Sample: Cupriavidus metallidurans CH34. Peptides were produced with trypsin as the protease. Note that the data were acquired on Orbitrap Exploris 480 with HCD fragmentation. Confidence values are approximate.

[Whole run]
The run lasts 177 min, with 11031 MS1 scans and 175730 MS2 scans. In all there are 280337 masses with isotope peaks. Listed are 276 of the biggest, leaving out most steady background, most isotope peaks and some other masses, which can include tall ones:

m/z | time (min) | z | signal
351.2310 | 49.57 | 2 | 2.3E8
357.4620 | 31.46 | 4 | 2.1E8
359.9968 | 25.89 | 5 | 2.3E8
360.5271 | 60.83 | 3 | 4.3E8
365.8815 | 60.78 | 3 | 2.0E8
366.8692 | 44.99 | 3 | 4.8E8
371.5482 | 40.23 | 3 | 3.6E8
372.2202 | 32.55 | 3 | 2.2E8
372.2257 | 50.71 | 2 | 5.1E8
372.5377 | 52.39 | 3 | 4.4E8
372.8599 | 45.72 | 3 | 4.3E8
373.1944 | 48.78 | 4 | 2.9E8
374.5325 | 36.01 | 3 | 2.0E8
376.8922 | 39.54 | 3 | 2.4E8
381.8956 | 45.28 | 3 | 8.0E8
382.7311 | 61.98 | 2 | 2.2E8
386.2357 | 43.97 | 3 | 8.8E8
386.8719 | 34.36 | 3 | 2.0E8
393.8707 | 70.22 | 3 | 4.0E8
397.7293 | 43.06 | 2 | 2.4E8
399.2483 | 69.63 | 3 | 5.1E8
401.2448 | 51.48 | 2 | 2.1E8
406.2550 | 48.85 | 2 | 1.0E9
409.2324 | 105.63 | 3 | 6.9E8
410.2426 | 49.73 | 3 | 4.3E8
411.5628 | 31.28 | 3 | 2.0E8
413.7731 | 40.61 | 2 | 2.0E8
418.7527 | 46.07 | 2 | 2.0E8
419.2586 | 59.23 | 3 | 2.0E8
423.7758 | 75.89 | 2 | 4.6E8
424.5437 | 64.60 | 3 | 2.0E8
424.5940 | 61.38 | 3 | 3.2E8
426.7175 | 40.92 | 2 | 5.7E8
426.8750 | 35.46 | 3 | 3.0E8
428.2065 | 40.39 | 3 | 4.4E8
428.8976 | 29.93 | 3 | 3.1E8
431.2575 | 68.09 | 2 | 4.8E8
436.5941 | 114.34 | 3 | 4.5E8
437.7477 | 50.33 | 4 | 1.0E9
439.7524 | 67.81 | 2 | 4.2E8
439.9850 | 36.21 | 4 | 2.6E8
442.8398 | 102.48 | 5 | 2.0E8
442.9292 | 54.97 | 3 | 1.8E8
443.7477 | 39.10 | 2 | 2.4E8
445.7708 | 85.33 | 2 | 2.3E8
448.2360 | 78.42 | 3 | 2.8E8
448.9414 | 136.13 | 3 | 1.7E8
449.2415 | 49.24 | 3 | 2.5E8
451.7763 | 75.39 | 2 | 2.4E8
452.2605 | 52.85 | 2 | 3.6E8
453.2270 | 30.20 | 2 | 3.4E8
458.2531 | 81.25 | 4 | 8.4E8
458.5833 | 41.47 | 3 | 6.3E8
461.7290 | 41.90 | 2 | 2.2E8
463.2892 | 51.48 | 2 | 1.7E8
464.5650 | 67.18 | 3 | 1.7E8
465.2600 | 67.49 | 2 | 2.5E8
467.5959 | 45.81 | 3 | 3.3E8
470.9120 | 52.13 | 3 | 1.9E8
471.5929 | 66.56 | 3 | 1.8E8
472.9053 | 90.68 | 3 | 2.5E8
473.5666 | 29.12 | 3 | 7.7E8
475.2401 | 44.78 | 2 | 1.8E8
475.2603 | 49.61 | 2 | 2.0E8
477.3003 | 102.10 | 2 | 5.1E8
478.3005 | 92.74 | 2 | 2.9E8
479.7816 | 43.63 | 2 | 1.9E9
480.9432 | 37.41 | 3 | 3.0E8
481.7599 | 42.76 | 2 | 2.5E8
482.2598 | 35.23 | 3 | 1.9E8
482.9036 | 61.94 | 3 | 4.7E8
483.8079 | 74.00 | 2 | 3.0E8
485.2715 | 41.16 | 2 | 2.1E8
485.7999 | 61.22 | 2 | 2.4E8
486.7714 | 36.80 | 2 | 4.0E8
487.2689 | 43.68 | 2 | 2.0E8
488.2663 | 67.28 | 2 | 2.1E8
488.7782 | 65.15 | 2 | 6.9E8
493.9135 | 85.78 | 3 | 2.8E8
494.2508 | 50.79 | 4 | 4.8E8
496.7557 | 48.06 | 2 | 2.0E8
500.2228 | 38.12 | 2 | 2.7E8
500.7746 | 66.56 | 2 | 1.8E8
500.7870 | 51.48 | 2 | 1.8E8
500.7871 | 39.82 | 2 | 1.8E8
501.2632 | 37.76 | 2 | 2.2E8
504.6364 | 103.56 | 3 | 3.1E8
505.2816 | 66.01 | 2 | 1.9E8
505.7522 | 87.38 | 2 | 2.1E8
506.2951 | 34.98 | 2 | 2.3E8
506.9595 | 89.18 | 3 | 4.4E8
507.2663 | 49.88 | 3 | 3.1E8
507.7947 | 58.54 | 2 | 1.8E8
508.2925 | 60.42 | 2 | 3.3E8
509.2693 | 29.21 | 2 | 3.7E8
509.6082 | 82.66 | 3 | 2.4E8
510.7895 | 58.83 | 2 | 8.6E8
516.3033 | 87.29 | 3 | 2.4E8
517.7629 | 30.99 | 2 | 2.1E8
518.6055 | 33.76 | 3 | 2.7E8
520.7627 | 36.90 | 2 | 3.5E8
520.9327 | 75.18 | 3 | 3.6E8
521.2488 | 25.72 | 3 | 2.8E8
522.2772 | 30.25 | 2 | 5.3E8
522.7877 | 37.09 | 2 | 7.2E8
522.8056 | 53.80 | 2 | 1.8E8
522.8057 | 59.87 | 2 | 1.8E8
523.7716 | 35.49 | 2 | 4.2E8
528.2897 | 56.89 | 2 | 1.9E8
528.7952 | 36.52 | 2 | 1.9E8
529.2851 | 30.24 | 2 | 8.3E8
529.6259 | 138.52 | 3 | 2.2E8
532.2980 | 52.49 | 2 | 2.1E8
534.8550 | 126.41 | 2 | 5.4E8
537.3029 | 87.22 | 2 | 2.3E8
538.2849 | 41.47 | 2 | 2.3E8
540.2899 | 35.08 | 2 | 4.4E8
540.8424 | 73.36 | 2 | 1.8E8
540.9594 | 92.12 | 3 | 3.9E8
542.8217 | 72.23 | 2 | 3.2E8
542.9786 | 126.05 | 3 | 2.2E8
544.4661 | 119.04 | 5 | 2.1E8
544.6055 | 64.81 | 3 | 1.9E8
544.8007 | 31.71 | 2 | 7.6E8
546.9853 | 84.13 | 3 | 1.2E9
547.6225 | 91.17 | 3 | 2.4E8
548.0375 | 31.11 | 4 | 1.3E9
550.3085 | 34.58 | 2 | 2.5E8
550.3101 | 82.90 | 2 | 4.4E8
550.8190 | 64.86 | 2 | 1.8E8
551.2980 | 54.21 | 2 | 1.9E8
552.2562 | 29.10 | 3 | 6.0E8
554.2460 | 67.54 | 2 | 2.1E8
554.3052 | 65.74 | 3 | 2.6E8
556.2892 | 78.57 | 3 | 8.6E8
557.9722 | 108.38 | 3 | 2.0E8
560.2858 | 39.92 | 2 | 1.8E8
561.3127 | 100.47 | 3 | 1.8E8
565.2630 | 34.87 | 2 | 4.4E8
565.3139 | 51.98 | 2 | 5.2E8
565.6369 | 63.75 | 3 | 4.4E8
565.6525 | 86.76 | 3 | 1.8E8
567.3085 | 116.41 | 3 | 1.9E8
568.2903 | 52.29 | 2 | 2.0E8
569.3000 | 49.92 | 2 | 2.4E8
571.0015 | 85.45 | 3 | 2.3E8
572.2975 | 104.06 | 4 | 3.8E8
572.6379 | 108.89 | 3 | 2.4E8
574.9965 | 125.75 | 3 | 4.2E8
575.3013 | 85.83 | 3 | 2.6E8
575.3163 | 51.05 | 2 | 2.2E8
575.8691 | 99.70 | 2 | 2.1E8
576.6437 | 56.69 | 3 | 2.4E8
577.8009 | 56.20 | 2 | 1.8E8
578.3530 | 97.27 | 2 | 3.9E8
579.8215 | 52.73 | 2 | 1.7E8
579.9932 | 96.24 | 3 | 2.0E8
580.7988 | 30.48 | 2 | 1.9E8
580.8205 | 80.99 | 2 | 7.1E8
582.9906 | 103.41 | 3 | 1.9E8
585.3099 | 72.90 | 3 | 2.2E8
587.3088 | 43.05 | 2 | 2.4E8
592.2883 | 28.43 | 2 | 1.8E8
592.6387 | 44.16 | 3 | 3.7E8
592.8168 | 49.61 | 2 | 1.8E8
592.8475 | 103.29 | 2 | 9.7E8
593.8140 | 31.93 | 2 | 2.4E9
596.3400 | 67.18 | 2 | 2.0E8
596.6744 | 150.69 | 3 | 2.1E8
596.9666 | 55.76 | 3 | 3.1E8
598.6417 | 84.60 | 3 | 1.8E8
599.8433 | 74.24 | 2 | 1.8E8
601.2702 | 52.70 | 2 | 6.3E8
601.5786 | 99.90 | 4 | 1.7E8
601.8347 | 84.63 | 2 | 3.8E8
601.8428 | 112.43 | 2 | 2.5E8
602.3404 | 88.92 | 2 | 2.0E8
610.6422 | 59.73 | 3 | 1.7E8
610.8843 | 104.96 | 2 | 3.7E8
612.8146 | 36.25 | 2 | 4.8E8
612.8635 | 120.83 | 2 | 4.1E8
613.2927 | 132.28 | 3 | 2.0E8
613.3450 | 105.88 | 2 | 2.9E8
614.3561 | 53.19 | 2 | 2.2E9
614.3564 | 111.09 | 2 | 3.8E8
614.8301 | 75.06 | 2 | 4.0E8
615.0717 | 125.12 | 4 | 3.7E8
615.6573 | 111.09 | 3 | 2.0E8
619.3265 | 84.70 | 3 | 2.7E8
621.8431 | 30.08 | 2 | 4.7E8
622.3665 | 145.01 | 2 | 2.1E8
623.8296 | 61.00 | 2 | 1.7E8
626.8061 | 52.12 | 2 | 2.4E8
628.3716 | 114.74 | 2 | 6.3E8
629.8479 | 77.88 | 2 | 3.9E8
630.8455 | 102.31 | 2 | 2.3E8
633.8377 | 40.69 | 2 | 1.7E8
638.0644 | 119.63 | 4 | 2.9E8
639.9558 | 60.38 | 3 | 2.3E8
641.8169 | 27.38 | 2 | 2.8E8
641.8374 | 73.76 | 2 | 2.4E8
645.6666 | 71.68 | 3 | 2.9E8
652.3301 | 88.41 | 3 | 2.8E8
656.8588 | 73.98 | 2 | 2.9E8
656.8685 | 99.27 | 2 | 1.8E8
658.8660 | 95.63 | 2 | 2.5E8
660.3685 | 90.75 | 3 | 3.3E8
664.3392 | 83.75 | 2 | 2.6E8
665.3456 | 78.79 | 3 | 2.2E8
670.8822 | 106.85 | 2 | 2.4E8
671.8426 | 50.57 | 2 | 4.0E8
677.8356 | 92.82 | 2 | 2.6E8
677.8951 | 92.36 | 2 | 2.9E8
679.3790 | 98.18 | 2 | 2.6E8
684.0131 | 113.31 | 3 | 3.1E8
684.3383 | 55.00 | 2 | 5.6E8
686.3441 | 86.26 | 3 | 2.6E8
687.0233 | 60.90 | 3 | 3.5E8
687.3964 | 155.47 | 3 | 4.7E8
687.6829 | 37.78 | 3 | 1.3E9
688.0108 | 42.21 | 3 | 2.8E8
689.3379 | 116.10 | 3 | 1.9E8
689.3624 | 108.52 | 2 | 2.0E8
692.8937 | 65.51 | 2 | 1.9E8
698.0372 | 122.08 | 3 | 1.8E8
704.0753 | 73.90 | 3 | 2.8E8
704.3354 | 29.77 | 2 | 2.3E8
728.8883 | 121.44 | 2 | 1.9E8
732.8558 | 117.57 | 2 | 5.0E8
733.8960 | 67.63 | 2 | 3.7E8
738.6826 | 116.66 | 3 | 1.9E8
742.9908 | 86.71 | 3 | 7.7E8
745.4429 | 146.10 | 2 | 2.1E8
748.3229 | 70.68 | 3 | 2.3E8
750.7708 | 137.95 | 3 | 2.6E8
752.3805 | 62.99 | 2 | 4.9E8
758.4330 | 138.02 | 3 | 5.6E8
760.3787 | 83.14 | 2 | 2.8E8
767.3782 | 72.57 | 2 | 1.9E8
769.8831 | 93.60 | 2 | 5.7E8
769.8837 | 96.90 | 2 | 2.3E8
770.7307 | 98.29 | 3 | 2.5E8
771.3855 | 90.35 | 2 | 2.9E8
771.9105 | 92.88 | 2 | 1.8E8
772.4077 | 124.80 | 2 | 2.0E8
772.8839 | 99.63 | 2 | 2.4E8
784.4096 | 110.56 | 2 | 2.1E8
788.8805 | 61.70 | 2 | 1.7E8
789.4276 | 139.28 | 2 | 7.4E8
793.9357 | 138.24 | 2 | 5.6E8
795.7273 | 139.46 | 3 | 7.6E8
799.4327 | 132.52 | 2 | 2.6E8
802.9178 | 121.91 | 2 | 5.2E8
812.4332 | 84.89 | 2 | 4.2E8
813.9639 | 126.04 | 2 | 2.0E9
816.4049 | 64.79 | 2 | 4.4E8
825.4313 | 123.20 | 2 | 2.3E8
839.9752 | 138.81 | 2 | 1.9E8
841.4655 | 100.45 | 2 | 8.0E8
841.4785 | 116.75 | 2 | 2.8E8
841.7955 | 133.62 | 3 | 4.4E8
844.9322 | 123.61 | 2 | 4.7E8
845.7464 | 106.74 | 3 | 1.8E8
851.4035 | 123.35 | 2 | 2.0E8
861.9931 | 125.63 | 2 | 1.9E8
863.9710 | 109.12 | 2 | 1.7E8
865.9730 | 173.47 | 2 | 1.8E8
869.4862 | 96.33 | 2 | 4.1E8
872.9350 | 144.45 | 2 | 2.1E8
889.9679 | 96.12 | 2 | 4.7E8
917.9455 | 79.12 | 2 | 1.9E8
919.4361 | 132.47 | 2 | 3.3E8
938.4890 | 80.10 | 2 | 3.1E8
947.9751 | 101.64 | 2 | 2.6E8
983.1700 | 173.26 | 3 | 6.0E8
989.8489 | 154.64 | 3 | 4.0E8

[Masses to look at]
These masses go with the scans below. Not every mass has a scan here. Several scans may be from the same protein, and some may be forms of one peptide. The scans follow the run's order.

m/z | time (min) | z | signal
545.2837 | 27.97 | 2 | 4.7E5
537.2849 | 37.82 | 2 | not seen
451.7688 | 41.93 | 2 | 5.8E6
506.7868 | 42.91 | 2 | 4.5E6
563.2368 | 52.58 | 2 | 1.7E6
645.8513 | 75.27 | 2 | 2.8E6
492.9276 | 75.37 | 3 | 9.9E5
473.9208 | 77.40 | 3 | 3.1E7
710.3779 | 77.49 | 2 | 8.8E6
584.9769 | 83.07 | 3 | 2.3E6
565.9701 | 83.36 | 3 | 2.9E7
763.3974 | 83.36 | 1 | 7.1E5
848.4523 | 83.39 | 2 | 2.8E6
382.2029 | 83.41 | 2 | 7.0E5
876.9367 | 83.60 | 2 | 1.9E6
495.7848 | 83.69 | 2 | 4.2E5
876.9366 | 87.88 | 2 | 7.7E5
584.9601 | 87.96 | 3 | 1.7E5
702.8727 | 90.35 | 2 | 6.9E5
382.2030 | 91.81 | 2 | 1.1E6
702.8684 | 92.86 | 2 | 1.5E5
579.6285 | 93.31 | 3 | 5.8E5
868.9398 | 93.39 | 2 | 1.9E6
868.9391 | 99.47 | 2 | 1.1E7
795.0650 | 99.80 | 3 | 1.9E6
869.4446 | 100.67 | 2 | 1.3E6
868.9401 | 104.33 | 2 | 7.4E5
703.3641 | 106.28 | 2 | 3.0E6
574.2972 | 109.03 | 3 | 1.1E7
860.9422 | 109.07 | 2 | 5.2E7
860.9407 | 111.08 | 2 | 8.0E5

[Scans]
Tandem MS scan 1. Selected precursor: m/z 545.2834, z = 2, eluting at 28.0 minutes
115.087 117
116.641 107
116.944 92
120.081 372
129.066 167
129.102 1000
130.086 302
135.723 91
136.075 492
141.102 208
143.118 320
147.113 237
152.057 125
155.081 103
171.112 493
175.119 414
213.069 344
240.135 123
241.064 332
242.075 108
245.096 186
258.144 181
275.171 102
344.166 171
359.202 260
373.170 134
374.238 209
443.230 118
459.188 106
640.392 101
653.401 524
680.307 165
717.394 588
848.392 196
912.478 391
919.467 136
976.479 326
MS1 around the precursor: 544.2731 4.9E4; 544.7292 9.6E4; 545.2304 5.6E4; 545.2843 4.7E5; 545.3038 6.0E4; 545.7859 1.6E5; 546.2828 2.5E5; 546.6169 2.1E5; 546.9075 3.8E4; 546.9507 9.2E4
Matched peaks:
147.113,y1
275.171,y2
374.238,y3
717.394,y6
359.202,y6 2+
919.467,y8
976.479,y9
171.112,b2
258.144,b3
373.170,b4
129.102,y1-H2O
130.086,y1-NH3
653.401,y6-CH4SO
912.478,y9-CH4SO
240.135,b3-H2O
143.118,a2
344.166,internal PM[Oxidation]V
443.230,internal PM[Oxidation]VV
459.188,internal DPM[Oxidation]V
What it could be:
  IGSDPM[Oxidation]VVQK [probable]
From: Elongation factor P (efp, Q1LKN7)

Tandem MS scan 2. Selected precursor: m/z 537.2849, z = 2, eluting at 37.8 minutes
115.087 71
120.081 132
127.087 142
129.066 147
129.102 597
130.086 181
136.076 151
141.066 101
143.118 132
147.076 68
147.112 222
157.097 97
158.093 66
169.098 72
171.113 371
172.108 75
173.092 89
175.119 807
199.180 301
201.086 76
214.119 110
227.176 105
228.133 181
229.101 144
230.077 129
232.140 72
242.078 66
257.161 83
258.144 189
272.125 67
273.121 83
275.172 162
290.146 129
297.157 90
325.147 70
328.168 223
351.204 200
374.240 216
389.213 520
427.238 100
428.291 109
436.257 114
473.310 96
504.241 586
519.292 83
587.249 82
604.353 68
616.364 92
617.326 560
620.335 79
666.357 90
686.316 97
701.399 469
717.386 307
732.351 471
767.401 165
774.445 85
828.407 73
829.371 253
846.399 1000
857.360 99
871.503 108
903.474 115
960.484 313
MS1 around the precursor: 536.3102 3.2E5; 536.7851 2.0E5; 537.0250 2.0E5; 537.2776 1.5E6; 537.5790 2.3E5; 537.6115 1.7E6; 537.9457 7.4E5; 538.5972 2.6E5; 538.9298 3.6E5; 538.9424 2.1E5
Compared with scan 1, the neutral mass is about 16.00 Da lighter. Shared peaks include that scan's b2, b3, y1, y2 and y3. Shifted by that mass, divided by the ion's charge: that scan's y6 to 701.399, y6 2+ to 351.204, y8 to 903.474, y9 to 960.484.
Matched peaks:
147.112,y1
275.172,y2
374.240,y3
473.310,y4
604.353,y5
701.399,y6
351.204,y6 2+
903.474,y8
960.484,y9
171.113,b2
258.144,b3
129.102,y1-H2O
130.086,y1-NH3
257.161,y2-H2O
143.118,a2
328.168,internal PMV
427.238,internal PMVV
What it could be:
  IGSDPMVVQK [confident]
From: Elongation factor P (efp, Q1LKN7)

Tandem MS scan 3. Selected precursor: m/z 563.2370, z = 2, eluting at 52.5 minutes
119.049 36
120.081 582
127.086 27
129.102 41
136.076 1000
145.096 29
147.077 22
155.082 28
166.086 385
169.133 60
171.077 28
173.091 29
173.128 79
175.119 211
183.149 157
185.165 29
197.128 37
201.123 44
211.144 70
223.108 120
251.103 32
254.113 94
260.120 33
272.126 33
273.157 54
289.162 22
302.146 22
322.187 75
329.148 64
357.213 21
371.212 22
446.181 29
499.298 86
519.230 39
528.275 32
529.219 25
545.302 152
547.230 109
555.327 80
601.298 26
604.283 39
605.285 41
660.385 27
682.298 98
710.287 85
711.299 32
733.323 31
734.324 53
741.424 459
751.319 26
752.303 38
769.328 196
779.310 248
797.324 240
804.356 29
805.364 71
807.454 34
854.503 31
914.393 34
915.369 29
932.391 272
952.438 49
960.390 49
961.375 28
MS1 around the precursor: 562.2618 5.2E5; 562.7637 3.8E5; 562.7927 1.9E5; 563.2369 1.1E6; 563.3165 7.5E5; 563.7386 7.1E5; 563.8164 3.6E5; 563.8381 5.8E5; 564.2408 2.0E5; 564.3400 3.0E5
Matched peaks:
166.086,y1
329.148,y2
446.181,b3
547.230,b4
710.287,b5
797.324,b6
960.390,b7
529.219,b4-H2O
779.310,b6-H2O
519.230,a4
682.298,a5
769.328,a6
932.391,a7
223.108,internal YS-CO
251.103,internal YS
120.081,imm(F)
136.076,imm(Y)
What it could be:
  REC[Carbamidomethyl]TYSYF [probable]
From: Elongation factor P (efp, Q1LKN7)

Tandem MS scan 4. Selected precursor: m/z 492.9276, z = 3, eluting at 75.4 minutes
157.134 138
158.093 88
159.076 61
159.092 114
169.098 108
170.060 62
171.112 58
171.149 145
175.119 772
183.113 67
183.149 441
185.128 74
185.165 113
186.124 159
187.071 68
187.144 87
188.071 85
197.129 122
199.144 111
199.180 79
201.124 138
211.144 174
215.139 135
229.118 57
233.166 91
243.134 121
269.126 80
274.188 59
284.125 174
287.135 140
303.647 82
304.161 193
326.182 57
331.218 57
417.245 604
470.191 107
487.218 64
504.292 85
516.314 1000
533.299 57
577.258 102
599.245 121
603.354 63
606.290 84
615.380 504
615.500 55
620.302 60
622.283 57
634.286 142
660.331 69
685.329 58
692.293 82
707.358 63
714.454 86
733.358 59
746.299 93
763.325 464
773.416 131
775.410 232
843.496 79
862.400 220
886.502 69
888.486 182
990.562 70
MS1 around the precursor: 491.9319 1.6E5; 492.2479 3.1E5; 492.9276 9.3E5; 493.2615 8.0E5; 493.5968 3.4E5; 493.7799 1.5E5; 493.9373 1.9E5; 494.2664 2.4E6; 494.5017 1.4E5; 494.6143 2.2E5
Matched peaks:
175.119,y1
304.161,y2
417.245,y3
516.314,y4
615.380,y5
714.454,y6
843.496,y7
990.562,y8
187.071,b2
487.218,b4
634.286,b5
763.325,b6
862.400,b7
158.093,y1-NH3
287.135,y2-NH3
470.191,b4-NH3
746.299,b6-NH3
159.076,a2
606.290,a5
171.149,internal VV-CO
199.144,internal VV
201.124,internal EV-CO
215.139,internal LE-CO
229.118,internal EV
243.134,internal LE
577.258,internal DK[Carbamidomethyl]FE
What it could be:
  ADDK[Carbamidomethyl]FEVVVLER [possible]
  [Carbamidomethyl]-ADDKFEVVVLER [unlikely]
From: Elongation factor P (efp, Q1LKN7), if the peptide is right

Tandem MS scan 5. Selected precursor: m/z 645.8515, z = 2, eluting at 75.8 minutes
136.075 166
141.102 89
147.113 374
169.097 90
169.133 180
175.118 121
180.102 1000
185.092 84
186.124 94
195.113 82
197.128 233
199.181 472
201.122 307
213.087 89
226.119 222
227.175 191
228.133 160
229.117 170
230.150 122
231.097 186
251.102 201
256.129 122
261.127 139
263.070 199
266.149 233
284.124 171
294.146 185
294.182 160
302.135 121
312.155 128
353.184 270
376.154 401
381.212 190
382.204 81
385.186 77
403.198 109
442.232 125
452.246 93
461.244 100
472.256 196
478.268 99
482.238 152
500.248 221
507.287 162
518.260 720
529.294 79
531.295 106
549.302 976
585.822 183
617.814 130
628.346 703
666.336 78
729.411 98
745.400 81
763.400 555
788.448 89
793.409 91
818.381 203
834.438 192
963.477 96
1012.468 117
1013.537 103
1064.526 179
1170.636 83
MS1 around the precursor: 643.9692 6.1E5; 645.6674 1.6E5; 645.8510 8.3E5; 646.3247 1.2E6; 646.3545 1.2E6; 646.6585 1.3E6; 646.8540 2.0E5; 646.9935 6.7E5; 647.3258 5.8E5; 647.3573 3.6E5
Matched peaks:
147.113,y1
294.182,y2
666.336,y6
763.400,y7
382.204,y7 2+
834.438,y8
963.477,y9
482.238,y9 2+
1064.526,y10
227.175,b2
793.409,b8-H2O
199.181,a2
226.119,internal APG
284.124,internal PGE
302.135,internal TEA
What it could be:
  LLTEAPGESVFK [confident]
From: Elongation factor P (efp, Q1LKN7)

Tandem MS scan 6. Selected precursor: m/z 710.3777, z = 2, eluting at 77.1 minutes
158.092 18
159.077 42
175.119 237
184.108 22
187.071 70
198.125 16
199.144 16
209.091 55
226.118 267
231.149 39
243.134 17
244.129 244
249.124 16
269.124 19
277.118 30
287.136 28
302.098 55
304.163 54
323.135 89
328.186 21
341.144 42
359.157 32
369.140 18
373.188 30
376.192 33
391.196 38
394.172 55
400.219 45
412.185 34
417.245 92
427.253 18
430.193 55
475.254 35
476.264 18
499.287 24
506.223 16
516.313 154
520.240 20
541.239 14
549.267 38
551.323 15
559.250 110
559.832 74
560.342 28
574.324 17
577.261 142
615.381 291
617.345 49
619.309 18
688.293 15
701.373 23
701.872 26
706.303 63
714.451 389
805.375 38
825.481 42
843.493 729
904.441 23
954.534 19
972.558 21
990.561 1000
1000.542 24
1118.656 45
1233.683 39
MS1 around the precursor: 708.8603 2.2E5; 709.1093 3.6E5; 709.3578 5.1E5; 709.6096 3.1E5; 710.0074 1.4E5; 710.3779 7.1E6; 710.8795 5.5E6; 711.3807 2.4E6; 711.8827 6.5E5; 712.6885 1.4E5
Matched peaks:
175.119,y1
304.163,y2
417.245,y3
516.313,y4
615.381,y5
714.451,y6
843.493,y7
990.561,y8
1118.656,y9
559.832,y9 2+
1233.683,y10
617.345,y10 2+
187.071,b2
302.098,b3
430.193,b4
577.261,b5
706.303,b6
805.375,b7
904.441,b8
158.092,y1-NH3
287.136,y2-NH3
400.219,y3-NH3
499.287,y4-NH3
825.481,y7-H2O
972.558,y8-H2O
551.323,y9-NH3 2+
412.185,b4-H2O
559.250,b5-H2O
688.293,b6-H2O
159.077,a2
549.267,a5
701.373,precursor-H2O 2+
199.144,internal VV
243.134,internal LE
244.129,internal DK
249.124,internal FE-CO
277.118,internal FE
328.186,internal EVV
359.157,internal DDK
391.196,internal DKF
427.253,internal EVVV
475.254,internal FEVV
506.223,internal DDKF
520.240,internal DKFE
701.872,precursor-H2O 2+ M+1
What it could be:
  ADDKFEVVVLER [confident]
From: Elongation factor P (efp, Q1LKN7)

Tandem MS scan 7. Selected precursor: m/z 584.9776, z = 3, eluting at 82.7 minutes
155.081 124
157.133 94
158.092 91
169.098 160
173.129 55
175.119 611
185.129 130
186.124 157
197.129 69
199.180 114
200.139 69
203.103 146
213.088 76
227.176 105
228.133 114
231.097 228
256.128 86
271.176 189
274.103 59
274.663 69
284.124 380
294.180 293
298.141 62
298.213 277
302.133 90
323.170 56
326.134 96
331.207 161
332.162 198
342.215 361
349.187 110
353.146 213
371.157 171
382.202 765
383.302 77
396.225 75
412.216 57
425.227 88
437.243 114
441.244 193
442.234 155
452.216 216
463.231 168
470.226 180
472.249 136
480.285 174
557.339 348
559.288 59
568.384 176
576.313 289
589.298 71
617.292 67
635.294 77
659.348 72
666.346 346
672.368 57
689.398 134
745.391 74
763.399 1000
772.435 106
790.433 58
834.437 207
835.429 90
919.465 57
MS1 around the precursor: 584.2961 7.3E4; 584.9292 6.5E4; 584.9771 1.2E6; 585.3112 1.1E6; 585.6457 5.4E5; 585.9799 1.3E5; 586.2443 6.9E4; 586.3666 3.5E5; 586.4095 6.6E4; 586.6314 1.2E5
Relative to scan 5, the neutral mass is about 462.22 Da heavier. Recurring here: that scan's y2, y6, y7, y7 2+ and y8. Moved by the same mass: that scan's b2 to 689.398 (b5 here).
Matched peaks:
294.180,y2
197.129,y3 2+
480.285,y4
666.346,y6
763.399,y7
382.202,y7 2+
834.437,y8
349.187,b2
463.231,b3
576.313,b4
689.398,b5
745.391,y7-H2O
332.162,b2-NH3
559.288,b4-NH3
672.368,b5-NH3
772.435,b6-H2O
274.103,internal GES
284.124,internal PGE
298.141,internal EAP
302.133,internal TEA
371.157,internal PGES
470.226,internal PGESV
617.292,internal PGESVF
What it could be:
  YK[Carbamidomethyl]NLLTEAPGESVFK [possible]
  [Carbamidomethyl]-YKNLLTEAPGESVFK [unlikely]
From: Elongation factor P (efp, Q1LKN7), if the peptide is right

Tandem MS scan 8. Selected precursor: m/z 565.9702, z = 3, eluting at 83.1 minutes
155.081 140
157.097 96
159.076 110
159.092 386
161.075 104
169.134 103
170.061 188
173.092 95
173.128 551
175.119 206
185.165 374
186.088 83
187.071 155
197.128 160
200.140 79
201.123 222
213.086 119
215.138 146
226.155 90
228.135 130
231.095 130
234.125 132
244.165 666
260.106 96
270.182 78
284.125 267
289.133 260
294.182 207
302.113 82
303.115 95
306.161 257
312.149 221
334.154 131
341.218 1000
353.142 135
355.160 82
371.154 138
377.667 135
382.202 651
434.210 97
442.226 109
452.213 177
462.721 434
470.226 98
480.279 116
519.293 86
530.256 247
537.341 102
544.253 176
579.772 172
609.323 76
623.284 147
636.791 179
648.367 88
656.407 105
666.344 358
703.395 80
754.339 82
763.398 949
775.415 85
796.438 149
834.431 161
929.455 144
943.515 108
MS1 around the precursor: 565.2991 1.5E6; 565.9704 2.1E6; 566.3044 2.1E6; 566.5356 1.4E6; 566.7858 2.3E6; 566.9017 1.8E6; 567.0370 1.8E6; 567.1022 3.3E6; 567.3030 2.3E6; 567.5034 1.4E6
Compared with scan 5, the neutral mass is about 405.20 Da heavier. The peaks in common include scan 5's y2, y6, y7, y7 2+ and y8.
Matched peaks:
294.182,y2
197.128,y3 2+
480.279,y4
609.323,y5
666.344,y6
763.398,y7
382.202,y7 2+
834.431,y8
519.293,b4
284.125,internal PGE
341.218,internal NLL
355.160,internal EAPG
371.154,internal PGES
470.226,internal PGESV
What it could be:
  YKNLLTEAPGESVFK [confident]
From: Elongation factor P (efp, Q1LKN7)

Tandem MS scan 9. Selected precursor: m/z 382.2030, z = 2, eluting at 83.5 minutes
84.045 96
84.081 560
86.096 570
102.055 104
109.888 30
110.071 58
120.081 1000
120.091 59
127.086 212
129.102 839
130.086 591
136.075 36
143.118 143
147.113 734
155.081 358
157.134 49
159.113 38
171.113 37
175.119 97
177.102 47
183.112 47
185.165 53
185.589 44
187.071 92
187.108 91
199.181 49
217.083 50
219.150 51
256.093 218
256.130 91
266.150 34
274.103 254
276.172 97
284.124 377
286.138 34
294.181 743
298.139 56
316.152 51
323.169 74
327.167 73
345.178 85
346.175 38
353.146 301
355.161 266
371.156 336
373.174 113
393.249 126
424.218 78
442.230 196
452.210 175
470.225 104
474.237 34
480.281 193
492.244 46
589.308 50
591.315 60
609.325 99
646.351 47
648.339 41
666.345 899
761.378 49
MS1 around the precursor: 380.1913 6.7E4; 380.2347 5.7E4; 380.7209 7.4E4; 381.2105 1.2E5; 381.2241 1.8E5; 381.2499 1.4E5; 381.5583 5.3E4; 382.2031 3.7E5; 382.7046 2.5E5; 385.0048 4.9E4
Compared with scan 5, this peptide measures about 527.30 Da lighter. Recurring here: scan 5's y1, y2 and y6.
Matched peaks:
147.113,y1
294.181,y2
393.249,y3
480.281,y4
609.325,y5
666.345,y6
155.081,b2
284.124,b3
371.156,b4
470.225,b5
129.102,y1-H2O
130.086,y1-NH3
276.172,y2-H2O
591.315,y5-H2O
648.339,y6-H2O
353.146,b4-H2O
452.210,b5-H2O
127.086,a2
256.130,a3
442.230,a5
159.113,internal SV-CO
187.071,internal GE
187.108,internal SV
217.083,internal ES
256.093,internal GES-H2O
274.103,internal GES
298.139,internal ESV-H2O
316.152,internal ESV
373.174,internal GESV
84.045,imm(E-H2O)
84.081,imm(K-NH3)
102.055,imm(E)
120.081,imm(F)
What it could be:
  PGESVFK [confident]
From: Elongation factor P (efp, Q1LKN7)

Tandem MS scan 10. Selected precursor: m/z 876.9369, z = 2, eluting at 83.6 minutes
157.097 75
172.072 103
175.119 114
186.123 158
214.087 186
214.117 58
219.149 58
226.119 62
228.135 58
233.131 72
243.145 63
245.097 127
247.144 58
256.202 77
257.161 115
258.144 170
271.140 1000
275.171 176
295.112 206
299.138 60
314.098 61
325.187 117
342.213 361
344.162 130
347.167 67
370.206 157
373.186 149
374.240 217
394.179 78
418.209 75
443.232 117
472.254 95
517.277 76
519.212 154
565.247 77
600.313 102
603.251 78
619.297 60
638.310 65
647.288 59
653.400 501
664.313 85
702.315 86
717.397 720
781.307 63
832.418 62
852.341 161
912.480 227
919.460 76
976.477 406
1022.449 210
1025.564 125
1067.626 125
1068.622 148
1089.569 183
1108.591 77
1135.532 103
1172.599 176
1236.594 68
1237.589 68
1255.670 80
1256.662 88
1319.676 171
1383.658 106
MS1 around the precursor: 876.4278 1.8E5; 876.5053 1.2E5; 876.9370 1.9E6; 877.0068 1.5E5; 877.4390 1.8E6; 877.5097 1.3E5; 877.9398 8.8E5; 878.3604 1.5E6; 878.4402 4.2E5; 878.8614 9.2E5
Against scan 1, this peptide measures about 663.31 Da heavier. Shared peaks include scan 1's y2, y3, y6, y8 and y9.
Matched peaks:
275.171,y2
374.240,y3
717.397,y6
832.418,y7
919.460,y8
976.477,y9
1089.569,y10
1236.594,y11
1383.658,y12
157.097,b2
271.140,b3
370.206,b4
517.277,b5
664.313,b6
257.161,y2-H2O
258.144,y2-NH3
653.400,y6-CH4SO
912.480,y9-CH4SO
1025.564,y10-CH4SO
1172.599,y11-CH4SO
600.313,b6-CH4SO
647.288,b6-NH3
243.145,a3
342.213,a4
344.162,internal PM[Oxidation]V
394.179,internal VFM[Oxidation]
418.209,internal GNVF
443.232,internal PM[Oxidation]VV
1237.589,y11 M+1
What it could be:
  VGNVFM[Oxidation]IGSDPM[Oxidation]VVQK [confident]
From: Elongation factor P (efp, Q1LKN7)

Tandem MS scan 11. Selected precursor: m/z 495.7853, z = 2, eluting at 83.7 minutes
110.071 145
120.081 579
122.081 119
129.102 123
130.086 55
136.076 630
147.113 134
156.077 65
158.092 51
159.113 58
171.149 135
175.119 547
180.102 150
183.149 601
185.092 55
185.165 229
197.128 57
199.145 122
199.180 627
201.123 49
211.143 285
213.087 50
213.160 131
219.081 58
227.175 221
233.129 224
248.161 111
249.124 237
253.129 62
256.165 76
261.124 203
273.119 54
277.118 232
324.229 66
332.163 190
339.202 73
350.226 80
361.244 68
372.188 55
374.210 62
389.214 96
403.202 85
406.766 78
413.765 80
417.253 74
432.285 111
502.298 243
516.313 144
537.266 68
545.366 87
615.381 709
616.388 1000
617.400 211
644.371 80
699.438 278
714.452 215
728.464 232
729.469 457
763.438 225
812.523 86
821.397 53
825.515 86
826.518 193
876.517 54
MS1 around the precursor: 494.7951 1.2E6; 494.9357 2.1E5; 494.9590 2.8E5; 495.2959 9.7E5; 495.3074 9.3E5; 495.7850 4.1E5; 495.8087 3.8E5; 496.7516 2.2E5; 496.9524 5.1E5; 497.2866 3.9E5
Compared with scan 6, this peptide measures about 429.18 Da lighter. Recurring here: scan 6's y1, y4, y5 and y6. Shifted by that mass: that scan's b6 to 277.118 (b2 here).
Matched peaks:
175.119,y1
516.313,y4
615.381,y5
714.452,y6
277.118,b2
158.092,y1-NH3
249.124,a2
120.081,imm(F)
What it could be:
  FEVVVLER [confident]
From: Elongation factor P (efp, Q1LKN7)
Likely interfering peptide: ILM[Oxidation]ALALTK, 2+, precursor 495.31. Ions: y1 147.113, b2 227.175, y2 248.161, y3 361.244, b3 374.210, y4 432.285, y5 545.366, y7 763.438, y8 876.517

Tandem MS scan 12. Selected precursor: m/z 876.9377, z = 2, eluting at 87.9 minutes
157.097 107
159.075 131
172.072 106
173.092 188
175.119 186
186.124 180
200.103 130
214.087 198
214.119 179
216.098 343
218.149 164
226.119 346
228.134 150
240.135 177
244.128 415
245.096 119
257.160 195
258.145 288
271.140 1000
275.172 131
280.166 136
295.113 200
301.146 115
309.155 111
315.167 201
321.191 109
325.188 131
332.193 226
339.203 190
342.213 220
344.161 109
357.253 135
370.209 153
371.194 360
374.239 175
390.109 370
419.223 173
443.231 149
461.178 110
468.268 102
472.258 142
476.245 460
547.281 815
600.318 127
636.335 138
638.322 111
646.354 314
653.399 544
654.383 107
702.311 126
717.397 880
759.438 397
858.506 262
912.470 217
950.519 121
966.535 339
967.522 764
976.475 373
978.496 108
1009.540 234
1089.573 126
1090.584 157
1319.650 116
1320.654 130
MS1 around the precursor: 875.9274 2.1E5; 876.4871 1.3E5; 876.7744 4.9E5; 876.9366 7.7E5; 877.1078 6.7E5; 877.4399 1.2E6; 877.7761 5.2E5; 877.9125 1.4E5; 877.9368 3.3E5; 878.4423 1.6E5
Same precursor as scan 10, but 4 min later. Shared peaks include that scan's b2, b3, b4, y2, y3, y6, y9 and y10.
Matched peaks:
275.172,y2
374.239,y3
717.397,y6
976.475,y9
1089.573,y10
157.097,b2
271.140,b3
370.209,b4
257.160,y2-H2O
258.145,y2-NH3
653.399,y6-CH4SO
600.318,b6-CH4SO
342.213,a4
443.231,internal PM[Oxidation]VV
1090.584,y10 M+1
What it could be:
  VGNVFM[Oxidation]IGSDPM[Oxidation]VVQK [confident]
From: Elongation factor P (efp, Q1LKN7)

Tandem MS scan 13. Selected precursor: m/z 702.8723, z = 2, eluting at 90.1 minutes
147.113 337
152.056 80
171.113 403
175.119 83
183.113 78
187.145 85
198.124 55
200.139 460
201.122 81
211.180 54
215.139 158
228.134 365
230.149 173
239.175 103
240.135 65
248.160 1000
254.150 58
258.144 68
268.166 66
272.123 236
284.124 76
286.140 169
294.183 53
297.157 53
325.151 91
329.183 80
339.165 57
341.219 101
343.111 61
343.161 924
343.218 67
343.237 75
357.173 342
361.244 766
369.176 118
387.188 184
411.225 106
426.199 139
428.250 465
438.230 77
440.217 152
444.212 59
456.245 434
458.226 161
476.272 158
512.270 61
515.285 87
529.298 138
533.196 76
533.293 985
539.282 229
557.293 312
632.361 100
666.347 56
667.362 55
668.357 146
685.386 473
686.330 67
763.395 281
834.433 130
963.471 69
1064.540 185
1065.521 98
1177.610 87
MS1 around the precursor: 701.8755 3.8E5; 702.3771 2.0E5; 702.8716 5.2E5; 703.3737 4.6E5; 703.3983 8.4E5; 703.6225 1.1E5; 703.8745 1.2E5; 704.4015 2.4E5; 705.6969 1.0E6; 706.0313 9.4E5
Compared with scan 5, the neutral mass is about 114.04 Da heavier. Recurring here: that scan's y1, y2, y6, y7, y8, y9 and y10. Moved by the same mass: that scan's b2 to 341.219 (b3 here).
Matched peaks:
147.113,y1
294.183,y2
666.347,y6
763.395,y7
834.433,y8
963.471,y9
1064.540,y10
1177.610,y11
228.134,b2
341.219,b3
200.139,a2
What it could be:
  NLLTEAPGESVFK [confident]
From: Elongation factor P (efp, Q1LKN7)

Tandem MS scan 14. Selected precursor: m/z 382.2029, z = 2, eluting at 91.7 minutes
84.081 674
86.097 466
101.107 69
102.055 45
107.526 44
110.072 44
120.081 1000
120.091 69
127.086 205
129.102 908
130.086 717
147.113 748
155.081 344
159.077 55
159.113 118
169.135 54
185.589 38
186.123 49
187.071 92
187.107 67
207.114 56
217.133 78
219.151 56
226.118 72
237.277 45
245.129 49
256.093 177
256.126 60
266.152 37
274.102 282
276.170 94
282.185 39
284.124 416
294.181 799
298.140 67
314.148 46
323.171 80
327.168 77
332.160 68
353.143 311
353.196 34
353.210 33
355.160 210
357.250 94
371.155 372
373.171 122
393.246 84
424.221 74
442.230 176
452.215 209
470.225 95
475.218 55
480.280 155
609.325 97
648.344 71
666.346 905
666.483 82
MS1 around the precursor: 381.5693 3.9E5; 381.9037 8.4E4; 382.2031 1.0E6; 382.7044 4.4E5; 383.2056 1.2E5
Same precursor as scan 9, but 8 min later. Recurring here: that scan's b4, b5, y1, y2, y3, y4, y5 and y6.
Matched peaks:
147.113,y1
294.181,y2
393.246,y3
480.280,y4
609.325,y5
666.346,y6
155.081,b2
284.124,b3
371.155,b4
470.225,b5
129.102,y1-H2O
130.086,y1-NH3
276.170,y2-H2O
353.143,b4-H2O
452.215,b5-H2O
127.086,a2
256.126,a3
442.230,a5
159.077,internal GE-CO
159.113,internal SV-CO
187.071,internal GE
187.107,internal SV
256.093,internal GES-H2O
274.102,internal GES
373.171,internal GESV
84.081,imm(K-NH3)
101.107,imm(K)
102.055,imm(E)
120.081,imm(F)
What it could be:
  PGESVFK [confident]
From: Elongation factor P (efp, Q1LKN7)

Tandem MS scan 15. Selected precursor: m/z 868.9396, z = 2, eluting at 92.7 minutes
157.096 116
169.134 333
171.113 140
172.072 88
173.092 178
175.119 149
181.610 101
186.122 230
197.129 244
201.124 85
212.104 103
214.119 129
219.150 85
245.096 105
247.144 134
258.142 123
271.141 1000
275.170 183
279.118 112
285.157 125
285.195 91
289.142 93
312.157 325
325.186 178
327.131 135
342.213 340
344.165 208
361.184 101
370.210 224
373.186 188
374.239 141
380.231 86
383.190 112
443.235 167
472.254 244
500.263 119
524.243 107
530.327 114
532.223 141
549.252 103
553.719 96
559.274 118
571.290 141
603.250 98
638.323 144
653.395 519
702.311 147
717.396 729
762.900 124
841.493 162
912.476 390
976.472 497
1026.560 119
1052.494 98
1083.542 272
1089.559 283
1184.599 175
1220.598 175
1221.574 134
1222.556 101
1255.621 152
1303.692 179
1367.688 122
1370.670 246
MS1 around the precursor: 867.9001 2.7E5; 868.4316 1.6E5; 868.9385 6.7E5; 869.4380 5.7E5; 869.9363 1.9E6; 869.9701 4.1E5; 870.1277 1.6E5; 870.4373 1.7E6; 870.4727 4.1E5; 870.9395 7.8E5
Relative to scan 10, the neutral mass is about 15.99 Da lighter. Recurring here: that scan's b2, b3, b4, y2, y3, y6, y9 and y10. Shifted by that mass: scan 10's y11 to 1220.598, y12 to 1367.688.
Matched peaks:
275.170,y2
374.239,y3
717.396,y6
976.472,y9
1089.559,y10
1220.598,y11
1367.688,y12
157.096,b2
271.141,b3
370.210,b4
258.142,y2-NH3
653.395,y6-CH4SO
912.476,y9-CH4SO
342.213,a4
344.165,internal PM[Oxidation]V
361.184,internal NVF
443.235,internal PM[Oxidation]VV
571.290,internal PM[Oxidation]VVQ
What it could be:
  VGNVFMIGSDPM[Oxidation]VVQK [confident]
From: Elongation factor P (efp, Q1LKN7)
Likely interfering peptide: TAPVDATGADYFNAVVK, 2+, precursor 869.94. Ions: b2 173.092, y5 530.327, y10 1083.542, y11 1184.599, y12 1255.621

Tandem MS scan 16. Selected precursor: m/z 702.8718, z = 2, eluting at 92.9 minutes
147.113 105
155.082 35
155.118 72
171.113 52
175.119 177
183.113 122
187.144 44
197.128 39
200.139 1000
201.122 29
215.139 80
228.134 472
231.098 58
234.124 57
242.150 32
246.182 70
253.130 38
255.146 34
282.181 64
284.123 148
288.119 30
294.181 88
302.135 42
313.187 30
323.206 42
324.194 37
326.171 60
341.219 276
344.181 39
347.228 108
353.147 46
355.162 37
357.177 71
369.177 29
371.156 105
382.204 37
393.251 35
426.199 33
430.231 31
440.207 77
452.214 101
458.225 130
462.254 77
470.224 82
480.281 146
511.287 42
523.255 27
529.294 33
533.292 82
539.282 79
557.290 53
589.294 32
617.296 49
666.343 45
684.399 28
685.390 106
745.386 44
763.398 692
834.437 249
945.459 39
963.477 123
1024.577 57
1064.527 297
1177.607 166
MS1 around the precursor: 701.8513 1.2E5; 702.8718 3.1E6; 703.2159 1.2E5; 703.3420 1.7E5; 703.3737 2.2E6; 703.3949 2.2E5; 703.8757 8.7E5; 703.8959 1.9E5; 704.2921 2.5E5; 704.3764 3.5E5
Same precursor as scan 13, but 3 min later. Recurring here: that scan's y1, y2, y6, y7, y8, y9, y10 and y11.
Matched peaks:
147.113,y1
294.181,y2
393.251,y3
480.281,y4
666.343,y6
763.398,y7
382.204,y7 2+
834.437,y8
963.477,y9
1064.527,y10
1177.607,y11
228.134,b2
341.219,b3
745.386,y7-H2O
945.459,y9-H2O
323.206,b3-H2O
324.194,b3-NH3
200.139,a2
155.082,internal PG
187.144,internal LT-CO
197.128,internal LT-H2O
215.139,internal LT
231.098,internal TE
284.123,internal PGE
302.135,internal TEA
326.171,internal LTE-H2O
344.181,internal LTE
355.162,internal EAPG
371.156,internal PGES
470.224,internal PGESV
617.296,internal PGESVF
What it could be:
  NLLTEAPGESVFK [confident]
From: Elongation factor P (efp, Q1LKN7)

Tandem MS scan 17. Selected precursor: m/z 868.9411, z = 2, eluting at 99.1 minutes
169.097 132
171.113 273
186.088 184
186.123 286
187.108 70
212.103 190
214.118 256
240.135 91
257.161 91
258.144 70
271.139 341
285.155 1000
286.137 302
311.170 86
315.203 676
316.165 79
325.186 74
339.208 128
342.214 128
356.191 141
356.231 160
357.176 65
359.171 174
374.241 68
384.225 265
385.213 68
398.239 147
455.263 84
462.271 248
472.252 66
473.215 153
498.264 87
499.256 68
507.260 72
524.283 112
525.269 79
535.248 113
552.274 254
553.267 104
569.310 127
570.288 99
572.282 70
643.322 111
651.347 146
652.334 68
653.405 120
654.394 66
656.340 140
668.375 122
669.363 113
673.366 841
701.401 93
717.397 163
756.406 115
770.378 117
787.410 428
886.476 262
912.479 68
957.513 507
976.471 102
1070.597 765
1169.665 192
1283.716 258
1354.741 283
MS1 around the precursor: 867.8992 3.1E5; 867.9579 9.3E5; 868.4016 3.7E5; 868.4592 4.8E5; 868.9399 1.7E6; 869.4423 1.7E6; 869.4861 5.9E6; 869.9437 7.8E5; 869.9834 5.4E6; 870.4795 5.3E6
The same precursor as scan 15, but 6 min later. Recurring here: that scan's b3, y3, y6 and y9.
Matched peaks:
374.241,y3
717.397,y6
976.471,y9
271.139,b3
257.161,y2-H2O
258.144,y2-NH3
356.231,y3-H2O
912.479,y9-CH4SO
What it could be:
  VGNVFMIGSDPM[Oxidation]VVQK [likely]
  VGNVFM[Oxidation]IGSDPMVVQK [unlikely]
From: Elongation factor P (efp, Q1LKN7)

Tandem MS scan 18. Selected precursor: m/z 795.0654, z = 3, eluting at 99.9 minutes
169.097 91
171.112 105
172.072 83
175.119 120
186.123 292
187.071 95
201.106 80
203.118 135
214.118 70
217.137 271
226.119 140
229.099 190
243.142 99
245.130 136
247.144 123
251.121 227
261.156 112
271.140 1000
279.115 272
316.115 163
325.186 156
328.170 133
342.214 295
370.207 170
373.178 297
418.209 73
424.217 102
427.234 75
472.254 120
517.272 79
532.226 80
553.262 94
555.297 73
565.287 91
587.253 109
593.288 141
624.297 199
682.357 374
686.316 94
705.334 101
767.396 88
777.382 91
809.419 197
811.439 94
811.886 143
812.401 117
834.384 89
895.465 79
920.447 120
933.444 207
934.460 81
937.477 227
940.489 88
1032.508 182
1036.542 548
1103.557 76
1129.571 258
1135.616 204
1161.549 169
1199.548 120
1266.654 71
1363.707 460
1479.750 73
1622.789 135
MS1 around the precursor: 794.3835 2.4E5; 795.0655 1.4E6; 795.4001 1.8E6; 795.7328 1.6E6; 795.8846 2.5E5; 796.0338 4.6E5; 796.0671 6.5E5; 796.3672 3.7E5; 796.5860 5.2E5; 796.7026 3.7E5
Relative to scan 10, this peptide measures about 630.32 Da heavier. Shared peaks include scan 10's b3, b4 and b5.
Matched peaks:
261.156,y2
424.217,y3
553.262,y4
624.297,y5
809.419,y6
937.477,y7
1036.542,y8
1135.616,y9
1266.654,y10
1363.707,y11
682.357,y11 2+
1622.789,y14
811.886,y14 2+
271.140,b3
370.207,b4
517.272,b5
920.447,y7-NH3
243.142,a3
342.214,a4
171.112,internal IG
172.072,internal GN
186.123,internal NV-CO
201.106,internal PM-CO
214.118,internal NV
217.137,internal MI-CO
229.099,internal PM
245.130,internal MI
247.144,internal VF
251.121,internal FM-CO
279.115,internal FM
328.170,internal PMV
418.209,internal GNVF
427.234,internal PMVV
555.297,internal PMVVQ
What it could be:
  VGNVFMIGSDPMVVQK[Carbamidomethyl]AEYNK [probable]
From: Elongation factor P (efp, Q1LKN7)

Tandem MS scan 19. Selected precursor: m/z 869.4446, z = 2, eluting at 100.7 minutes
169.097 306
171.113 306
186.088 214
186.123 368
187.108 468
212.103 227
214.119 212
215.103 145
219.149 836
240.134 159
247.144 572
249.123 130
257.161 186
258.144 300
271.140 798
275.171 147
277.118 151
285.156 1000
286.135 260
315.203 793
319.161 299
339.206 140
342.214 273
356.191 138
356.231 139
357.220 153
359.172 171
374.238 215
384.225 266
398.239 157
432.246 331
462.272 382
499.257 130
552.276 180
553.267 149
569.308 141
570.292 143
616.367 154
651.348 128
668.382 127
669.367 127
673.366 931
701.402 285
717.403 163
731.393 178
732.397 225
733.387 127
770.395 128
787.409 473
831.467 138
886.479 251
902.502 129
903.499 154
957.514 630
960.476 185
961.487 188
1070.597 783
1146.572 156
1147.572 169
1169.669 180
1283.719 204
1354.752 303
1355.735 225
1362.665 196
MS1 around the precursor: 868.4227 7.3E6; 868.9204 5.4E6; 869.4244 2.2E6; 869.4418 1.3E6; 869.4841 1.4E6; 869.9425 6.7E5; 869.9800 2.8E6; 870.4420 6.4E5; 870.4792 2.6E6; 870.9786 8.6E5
Matched peaks:
275.171,y2
374.238,y3
701.402,y6
960.476,y9
271.140,b3
257.161,y2-H2O
258.144,y2-NH3
356.231,y3-H2O
961.487,y9 M+1
What it could be:
  VGNVFM[Oxidation]IGSDPMVVQK picked at isotope +1 [possible]
From: Elongation factor P (efp, Q1LKN7), if the peptide is right

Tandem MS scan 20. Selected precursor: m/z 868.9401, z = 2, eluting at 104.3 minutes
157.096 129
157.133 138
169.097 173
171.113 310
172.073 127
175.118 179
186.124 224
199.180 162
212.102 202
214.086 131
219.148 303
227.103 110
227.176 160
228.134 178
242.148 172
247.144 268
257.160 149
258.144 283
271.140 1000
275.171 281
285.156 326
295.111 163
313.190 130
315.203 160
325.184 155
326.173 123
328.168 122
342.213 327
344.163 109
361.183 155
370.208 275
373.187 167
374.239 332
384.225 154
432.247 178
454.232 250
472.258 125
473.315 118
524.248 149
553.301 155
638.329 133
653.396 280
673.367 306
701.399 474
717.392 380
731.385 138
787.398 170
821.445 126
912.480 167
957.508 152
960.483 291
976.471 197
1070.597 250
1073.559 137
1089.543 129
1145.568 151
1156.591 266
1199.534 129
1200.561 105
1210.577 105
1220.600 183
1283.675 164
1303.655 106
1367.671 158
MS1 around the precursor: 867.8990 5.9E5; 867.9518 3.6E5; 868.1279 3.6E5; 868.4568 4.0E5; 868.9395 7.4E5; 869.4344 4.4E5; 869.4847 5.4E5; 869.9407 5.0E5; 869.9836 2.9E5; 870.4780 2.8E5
Same precursor as scan 15, but 12 min later. A modification may sit on another residue here, which would move the fragments between the two sites. Recurring here: that scan's b2, b3, b4, y2, y3, y11 and y12.
Matched peaks:
275.171,y2
374.239,y3
701.399,y6
960.483,y9
1073.559,y10
1220.600,y11
1367.671,y12
157.096,b2
271.140,b3
370.208,b4
257.160,y2-H2O
258.144,y2-NH3
342.213,a4
328.168,internal PMV
What it could be:
  VGNVFM[Oxidation]IGSDPMVVQK [likely]
  VGNVFMIGSDPM[Oxidation]VVQK [unlikely]
From: Elongation factor P (efp, Q1LKN7)
Likely interfering peptide: AVAFM[Oxidation]M[Oxidation]DDALLYGER, 2+, precursor 867.39. Ions: b2 171.113, y1 175.118, b3 242.148, y3 361.183, y4 524.248, y7 821.445

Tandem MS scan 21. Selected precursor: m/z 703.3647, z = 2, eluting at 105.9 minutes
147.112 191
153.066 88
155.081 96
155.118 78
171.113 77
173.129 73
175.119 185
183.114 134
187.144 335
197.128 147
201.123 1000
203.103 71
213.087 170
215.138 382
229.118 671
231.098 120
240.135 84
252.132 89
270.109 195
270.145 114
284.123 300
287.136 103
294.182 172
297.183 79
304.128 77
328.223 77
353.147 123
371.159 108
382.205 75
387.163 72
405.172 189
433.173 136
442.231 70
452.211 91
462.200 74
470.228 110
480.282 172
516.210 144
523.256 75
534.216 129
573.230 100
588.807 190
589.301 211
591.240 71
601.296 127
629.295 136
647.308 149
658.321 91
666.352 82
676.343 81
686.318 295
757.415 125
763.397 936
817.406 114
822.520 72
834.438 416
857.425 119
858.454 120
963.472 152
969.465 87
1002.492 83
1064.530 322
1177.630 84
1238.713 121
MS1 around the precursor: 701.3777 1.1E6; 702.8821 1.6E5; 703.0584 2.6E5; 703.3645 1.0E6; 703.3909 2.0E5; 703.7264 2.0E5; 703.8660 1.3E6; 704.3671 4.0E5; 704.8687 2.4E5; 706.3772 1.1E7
Relative to scan 13, the neutral mass is about 0.98 Da heavier. Recurring here: that scan's y1, y2, y6, y7, y8, y9, y10 and y11. Moved by the same mass: that scan's b2 to 229.118.
Matched peaks:
147.112,y1
294.182,y2
480.282,y4
666.352,y6
763.397,y7
382.205,y7 2+
834.438,y8
963.472,y9
1064.530,y10
1177.630,y11
589.301,y11 2+
229.118,b2
817.406,y8-NH3
201.123,a2
155.081,internal PG
187.144,internal LT-CO
197.128,internal LT-H2O
203.103,internal TE-CO
213.087,internal TE-H2O
215.138,internal LT
231.098,internal TE
284.123,internal PGE
328.223,internal LLT
371.159,internal PGES
470.228,internal PGESV
What it could be:
  N[Deamidated]LLTEAPGESVFK [confident]
From: Elongation factor P (efp, Q1LKN7)

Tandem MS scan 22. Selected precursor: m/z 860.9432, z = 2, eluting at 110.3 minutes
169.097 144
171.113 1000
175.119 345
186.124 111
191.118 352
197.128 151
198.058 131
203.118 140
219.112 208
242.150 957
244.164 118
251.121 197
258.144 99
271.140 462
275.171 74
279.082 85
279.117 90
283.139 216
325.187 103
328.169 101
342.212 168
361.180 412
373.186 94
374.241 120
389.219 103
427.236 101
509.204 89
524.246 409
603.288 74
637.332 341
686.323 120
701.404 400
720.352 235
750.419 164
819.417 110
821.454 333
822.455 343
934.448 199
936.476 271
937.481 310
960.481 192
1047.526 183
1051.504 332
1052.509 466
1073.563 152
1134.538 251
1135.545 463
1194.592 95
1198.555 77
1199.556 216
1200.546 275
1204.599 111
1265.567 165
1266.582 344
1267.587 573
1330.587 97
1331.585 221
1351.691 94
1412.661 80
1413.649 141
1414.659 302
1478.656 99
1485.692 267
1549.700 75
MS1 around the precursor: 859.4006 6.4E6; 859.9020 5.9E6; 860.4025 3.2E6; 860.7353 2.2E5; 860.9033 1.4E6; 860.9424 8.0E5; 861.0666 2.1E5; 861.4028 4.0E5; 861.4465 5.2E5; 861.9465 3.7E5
Against scan 15, this peptide measures about 15.99 Da lighter. The peaks in common include that scan's b3, y2 and y3. Moved by the same mass: that scan's y6 to 701.404, y9 to 960.481, y10 to 1073.563, y11 to 1204.599, y12 to 1351.691.
Matched peaks:
275.171,y2
374.241,y3
701.404,y6
960.481,y9
1073.563,y10
1204.599,y11
1351.691,y12
271.140,b3
258.144,y2-NH3
What it could be:
  VGNVFMIGSDPMVVQK [probable]
From: Elongation factor P (efp, Q1LKN7)

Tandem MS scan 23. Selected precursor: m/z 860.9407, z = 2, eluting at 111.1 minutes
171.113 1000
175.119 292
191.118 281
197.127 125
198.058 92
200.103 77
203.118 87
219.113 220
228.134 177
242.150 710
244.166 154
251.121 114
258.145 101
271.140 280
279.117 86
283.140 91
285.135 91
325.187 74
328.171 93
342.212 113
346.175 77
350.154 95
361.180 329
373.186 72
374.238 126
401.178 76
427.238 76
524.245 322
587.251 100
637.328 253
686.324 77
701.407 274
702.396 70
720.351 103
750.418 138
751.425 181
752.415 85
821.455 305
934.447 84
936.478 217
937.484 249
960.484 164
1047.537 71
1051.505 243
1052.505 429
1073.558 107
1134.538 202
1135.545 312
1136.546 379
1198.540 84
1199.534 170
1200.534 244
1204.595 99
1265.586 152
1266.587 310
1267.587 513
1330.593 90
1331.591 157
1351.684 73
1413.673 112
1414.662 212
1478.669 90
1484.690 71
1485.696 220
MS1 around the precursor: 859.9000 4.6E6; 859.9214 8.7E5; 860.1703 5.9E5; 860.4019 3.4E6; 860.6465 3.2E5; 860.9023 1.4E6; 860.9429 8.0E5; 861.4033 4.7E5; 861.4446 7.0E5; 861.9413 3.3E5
Same precursor as scan 22. Shared peaks include that scan's b3, y3, y6, y9, y10, y11 and y12.
Matched peaks:
374.238,y3
701.407,y6
960.484,y9
1073.558,y10
1204.595,y11
1351.684,y12
271.140,b3
258.145,y2-NH3
1330.593,b13-NH3
What it could be:
  VGNVFMIGSDPMVVQK [probable]
From: Elongation factor P (efp, Q1LKN7)

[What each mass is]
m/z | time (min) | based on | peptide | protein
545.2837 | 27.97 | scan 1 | IGSDPM[Oxidation]VVQK | efp
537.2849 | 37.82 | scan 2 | IGSDPMVVQK | efp
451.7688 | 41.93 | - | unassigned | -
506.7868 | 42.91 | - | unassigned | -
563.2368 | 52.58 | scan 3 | REC[Carbamidomethyl]TYSYF | efp
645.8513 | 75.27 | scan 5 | LLTEAPGESVFK | efp
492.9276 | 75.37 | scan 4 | ADDK[Carbamidomethyl]FEVVVLER (uncertain) | efp, if the peptide is right
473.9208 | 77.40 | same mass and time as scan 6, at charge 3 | ADDKFEVVVLER | efp
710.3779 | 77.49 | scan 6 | ADDKFEVVVLER | efp
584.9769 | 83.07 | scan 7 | YK[Carbamidomethyl]NLLTEAPGESVFK (uncertain) | efp, if the peptide is right
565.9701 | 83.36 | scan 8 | YKNLLTEAPGESVFK | efp
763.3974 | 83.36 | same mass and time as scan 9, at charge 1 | PGESVFK | efp
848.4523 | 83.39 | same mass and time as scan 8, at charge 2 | YKNLLTEAPGESVFK | efp
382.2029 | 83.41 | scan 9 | PGESVFK | efp
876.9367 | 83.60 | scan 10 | VGNVFM[Oxidation]IGSDPM[Oxidation]VVQK | efp
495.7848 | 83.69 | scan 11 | FEVVVLER | efp
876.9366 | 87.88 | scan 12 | VGNVFM[Oxidation]IGSDPM[Oxidation]VVQK | efp
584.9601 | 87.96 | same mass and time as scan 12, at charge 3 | VGNVFM[Oxidation]IGSDPM[Oxidation]VVQK | efp
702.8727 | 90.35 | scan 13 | NLLTEAPGESVFK | efp
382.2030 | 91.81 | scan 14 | PGESVFK | efp
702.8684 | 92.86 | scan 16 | NLLTEAPGESVFK | efp
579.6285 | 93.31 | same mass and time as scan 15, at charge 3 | VGNVFMIGSDPM[Oxidation]VVQK | efp
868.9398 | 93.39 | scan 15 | VGNVFMIGSDPM[Oxidation]VVQK | efp
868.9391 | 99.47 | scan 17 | VGNVFMIGSDPM[Oxidation]VVQK (site uncertain) | efp
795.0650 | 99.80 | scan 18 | VGNVFMIGSDPMVVQK[Carbamidomethyl]AEYNK | efp
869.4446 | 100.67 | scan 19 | VGNVFM[Oxidation]IGSDPMVVQK picked at isotope +1 (uncertain) | efp, if the peptide is right
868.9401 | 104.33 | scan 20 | VGNVFM[Oxidation]IGSDPMVVQK (site uncertain) | efp
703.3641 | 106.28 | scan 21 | N[Deamidated]LLTEAPGESVFK | efp
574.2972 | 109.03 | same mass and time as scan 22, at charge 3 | VGNVFMIGSDPMVVQK | efp
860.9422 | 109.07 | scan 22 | VGNVFMIGSDPMVVQK | efp
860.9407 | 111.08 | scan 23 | VGNVFMIGSDPMVVQK | efp

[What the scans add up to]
- Scans 1, 2, 3, 5, 6, 8, 9, 10, 11, 12, 13, 14, 15, 16, 17, 18, 20, 21, 22 and 23: 10 peptides of Elongation factor P (efp, Q1LKN7). These scans cover residues 9-29 and 41-75 of its 186 residues. Scans 4, 7 and 19 may belong here too.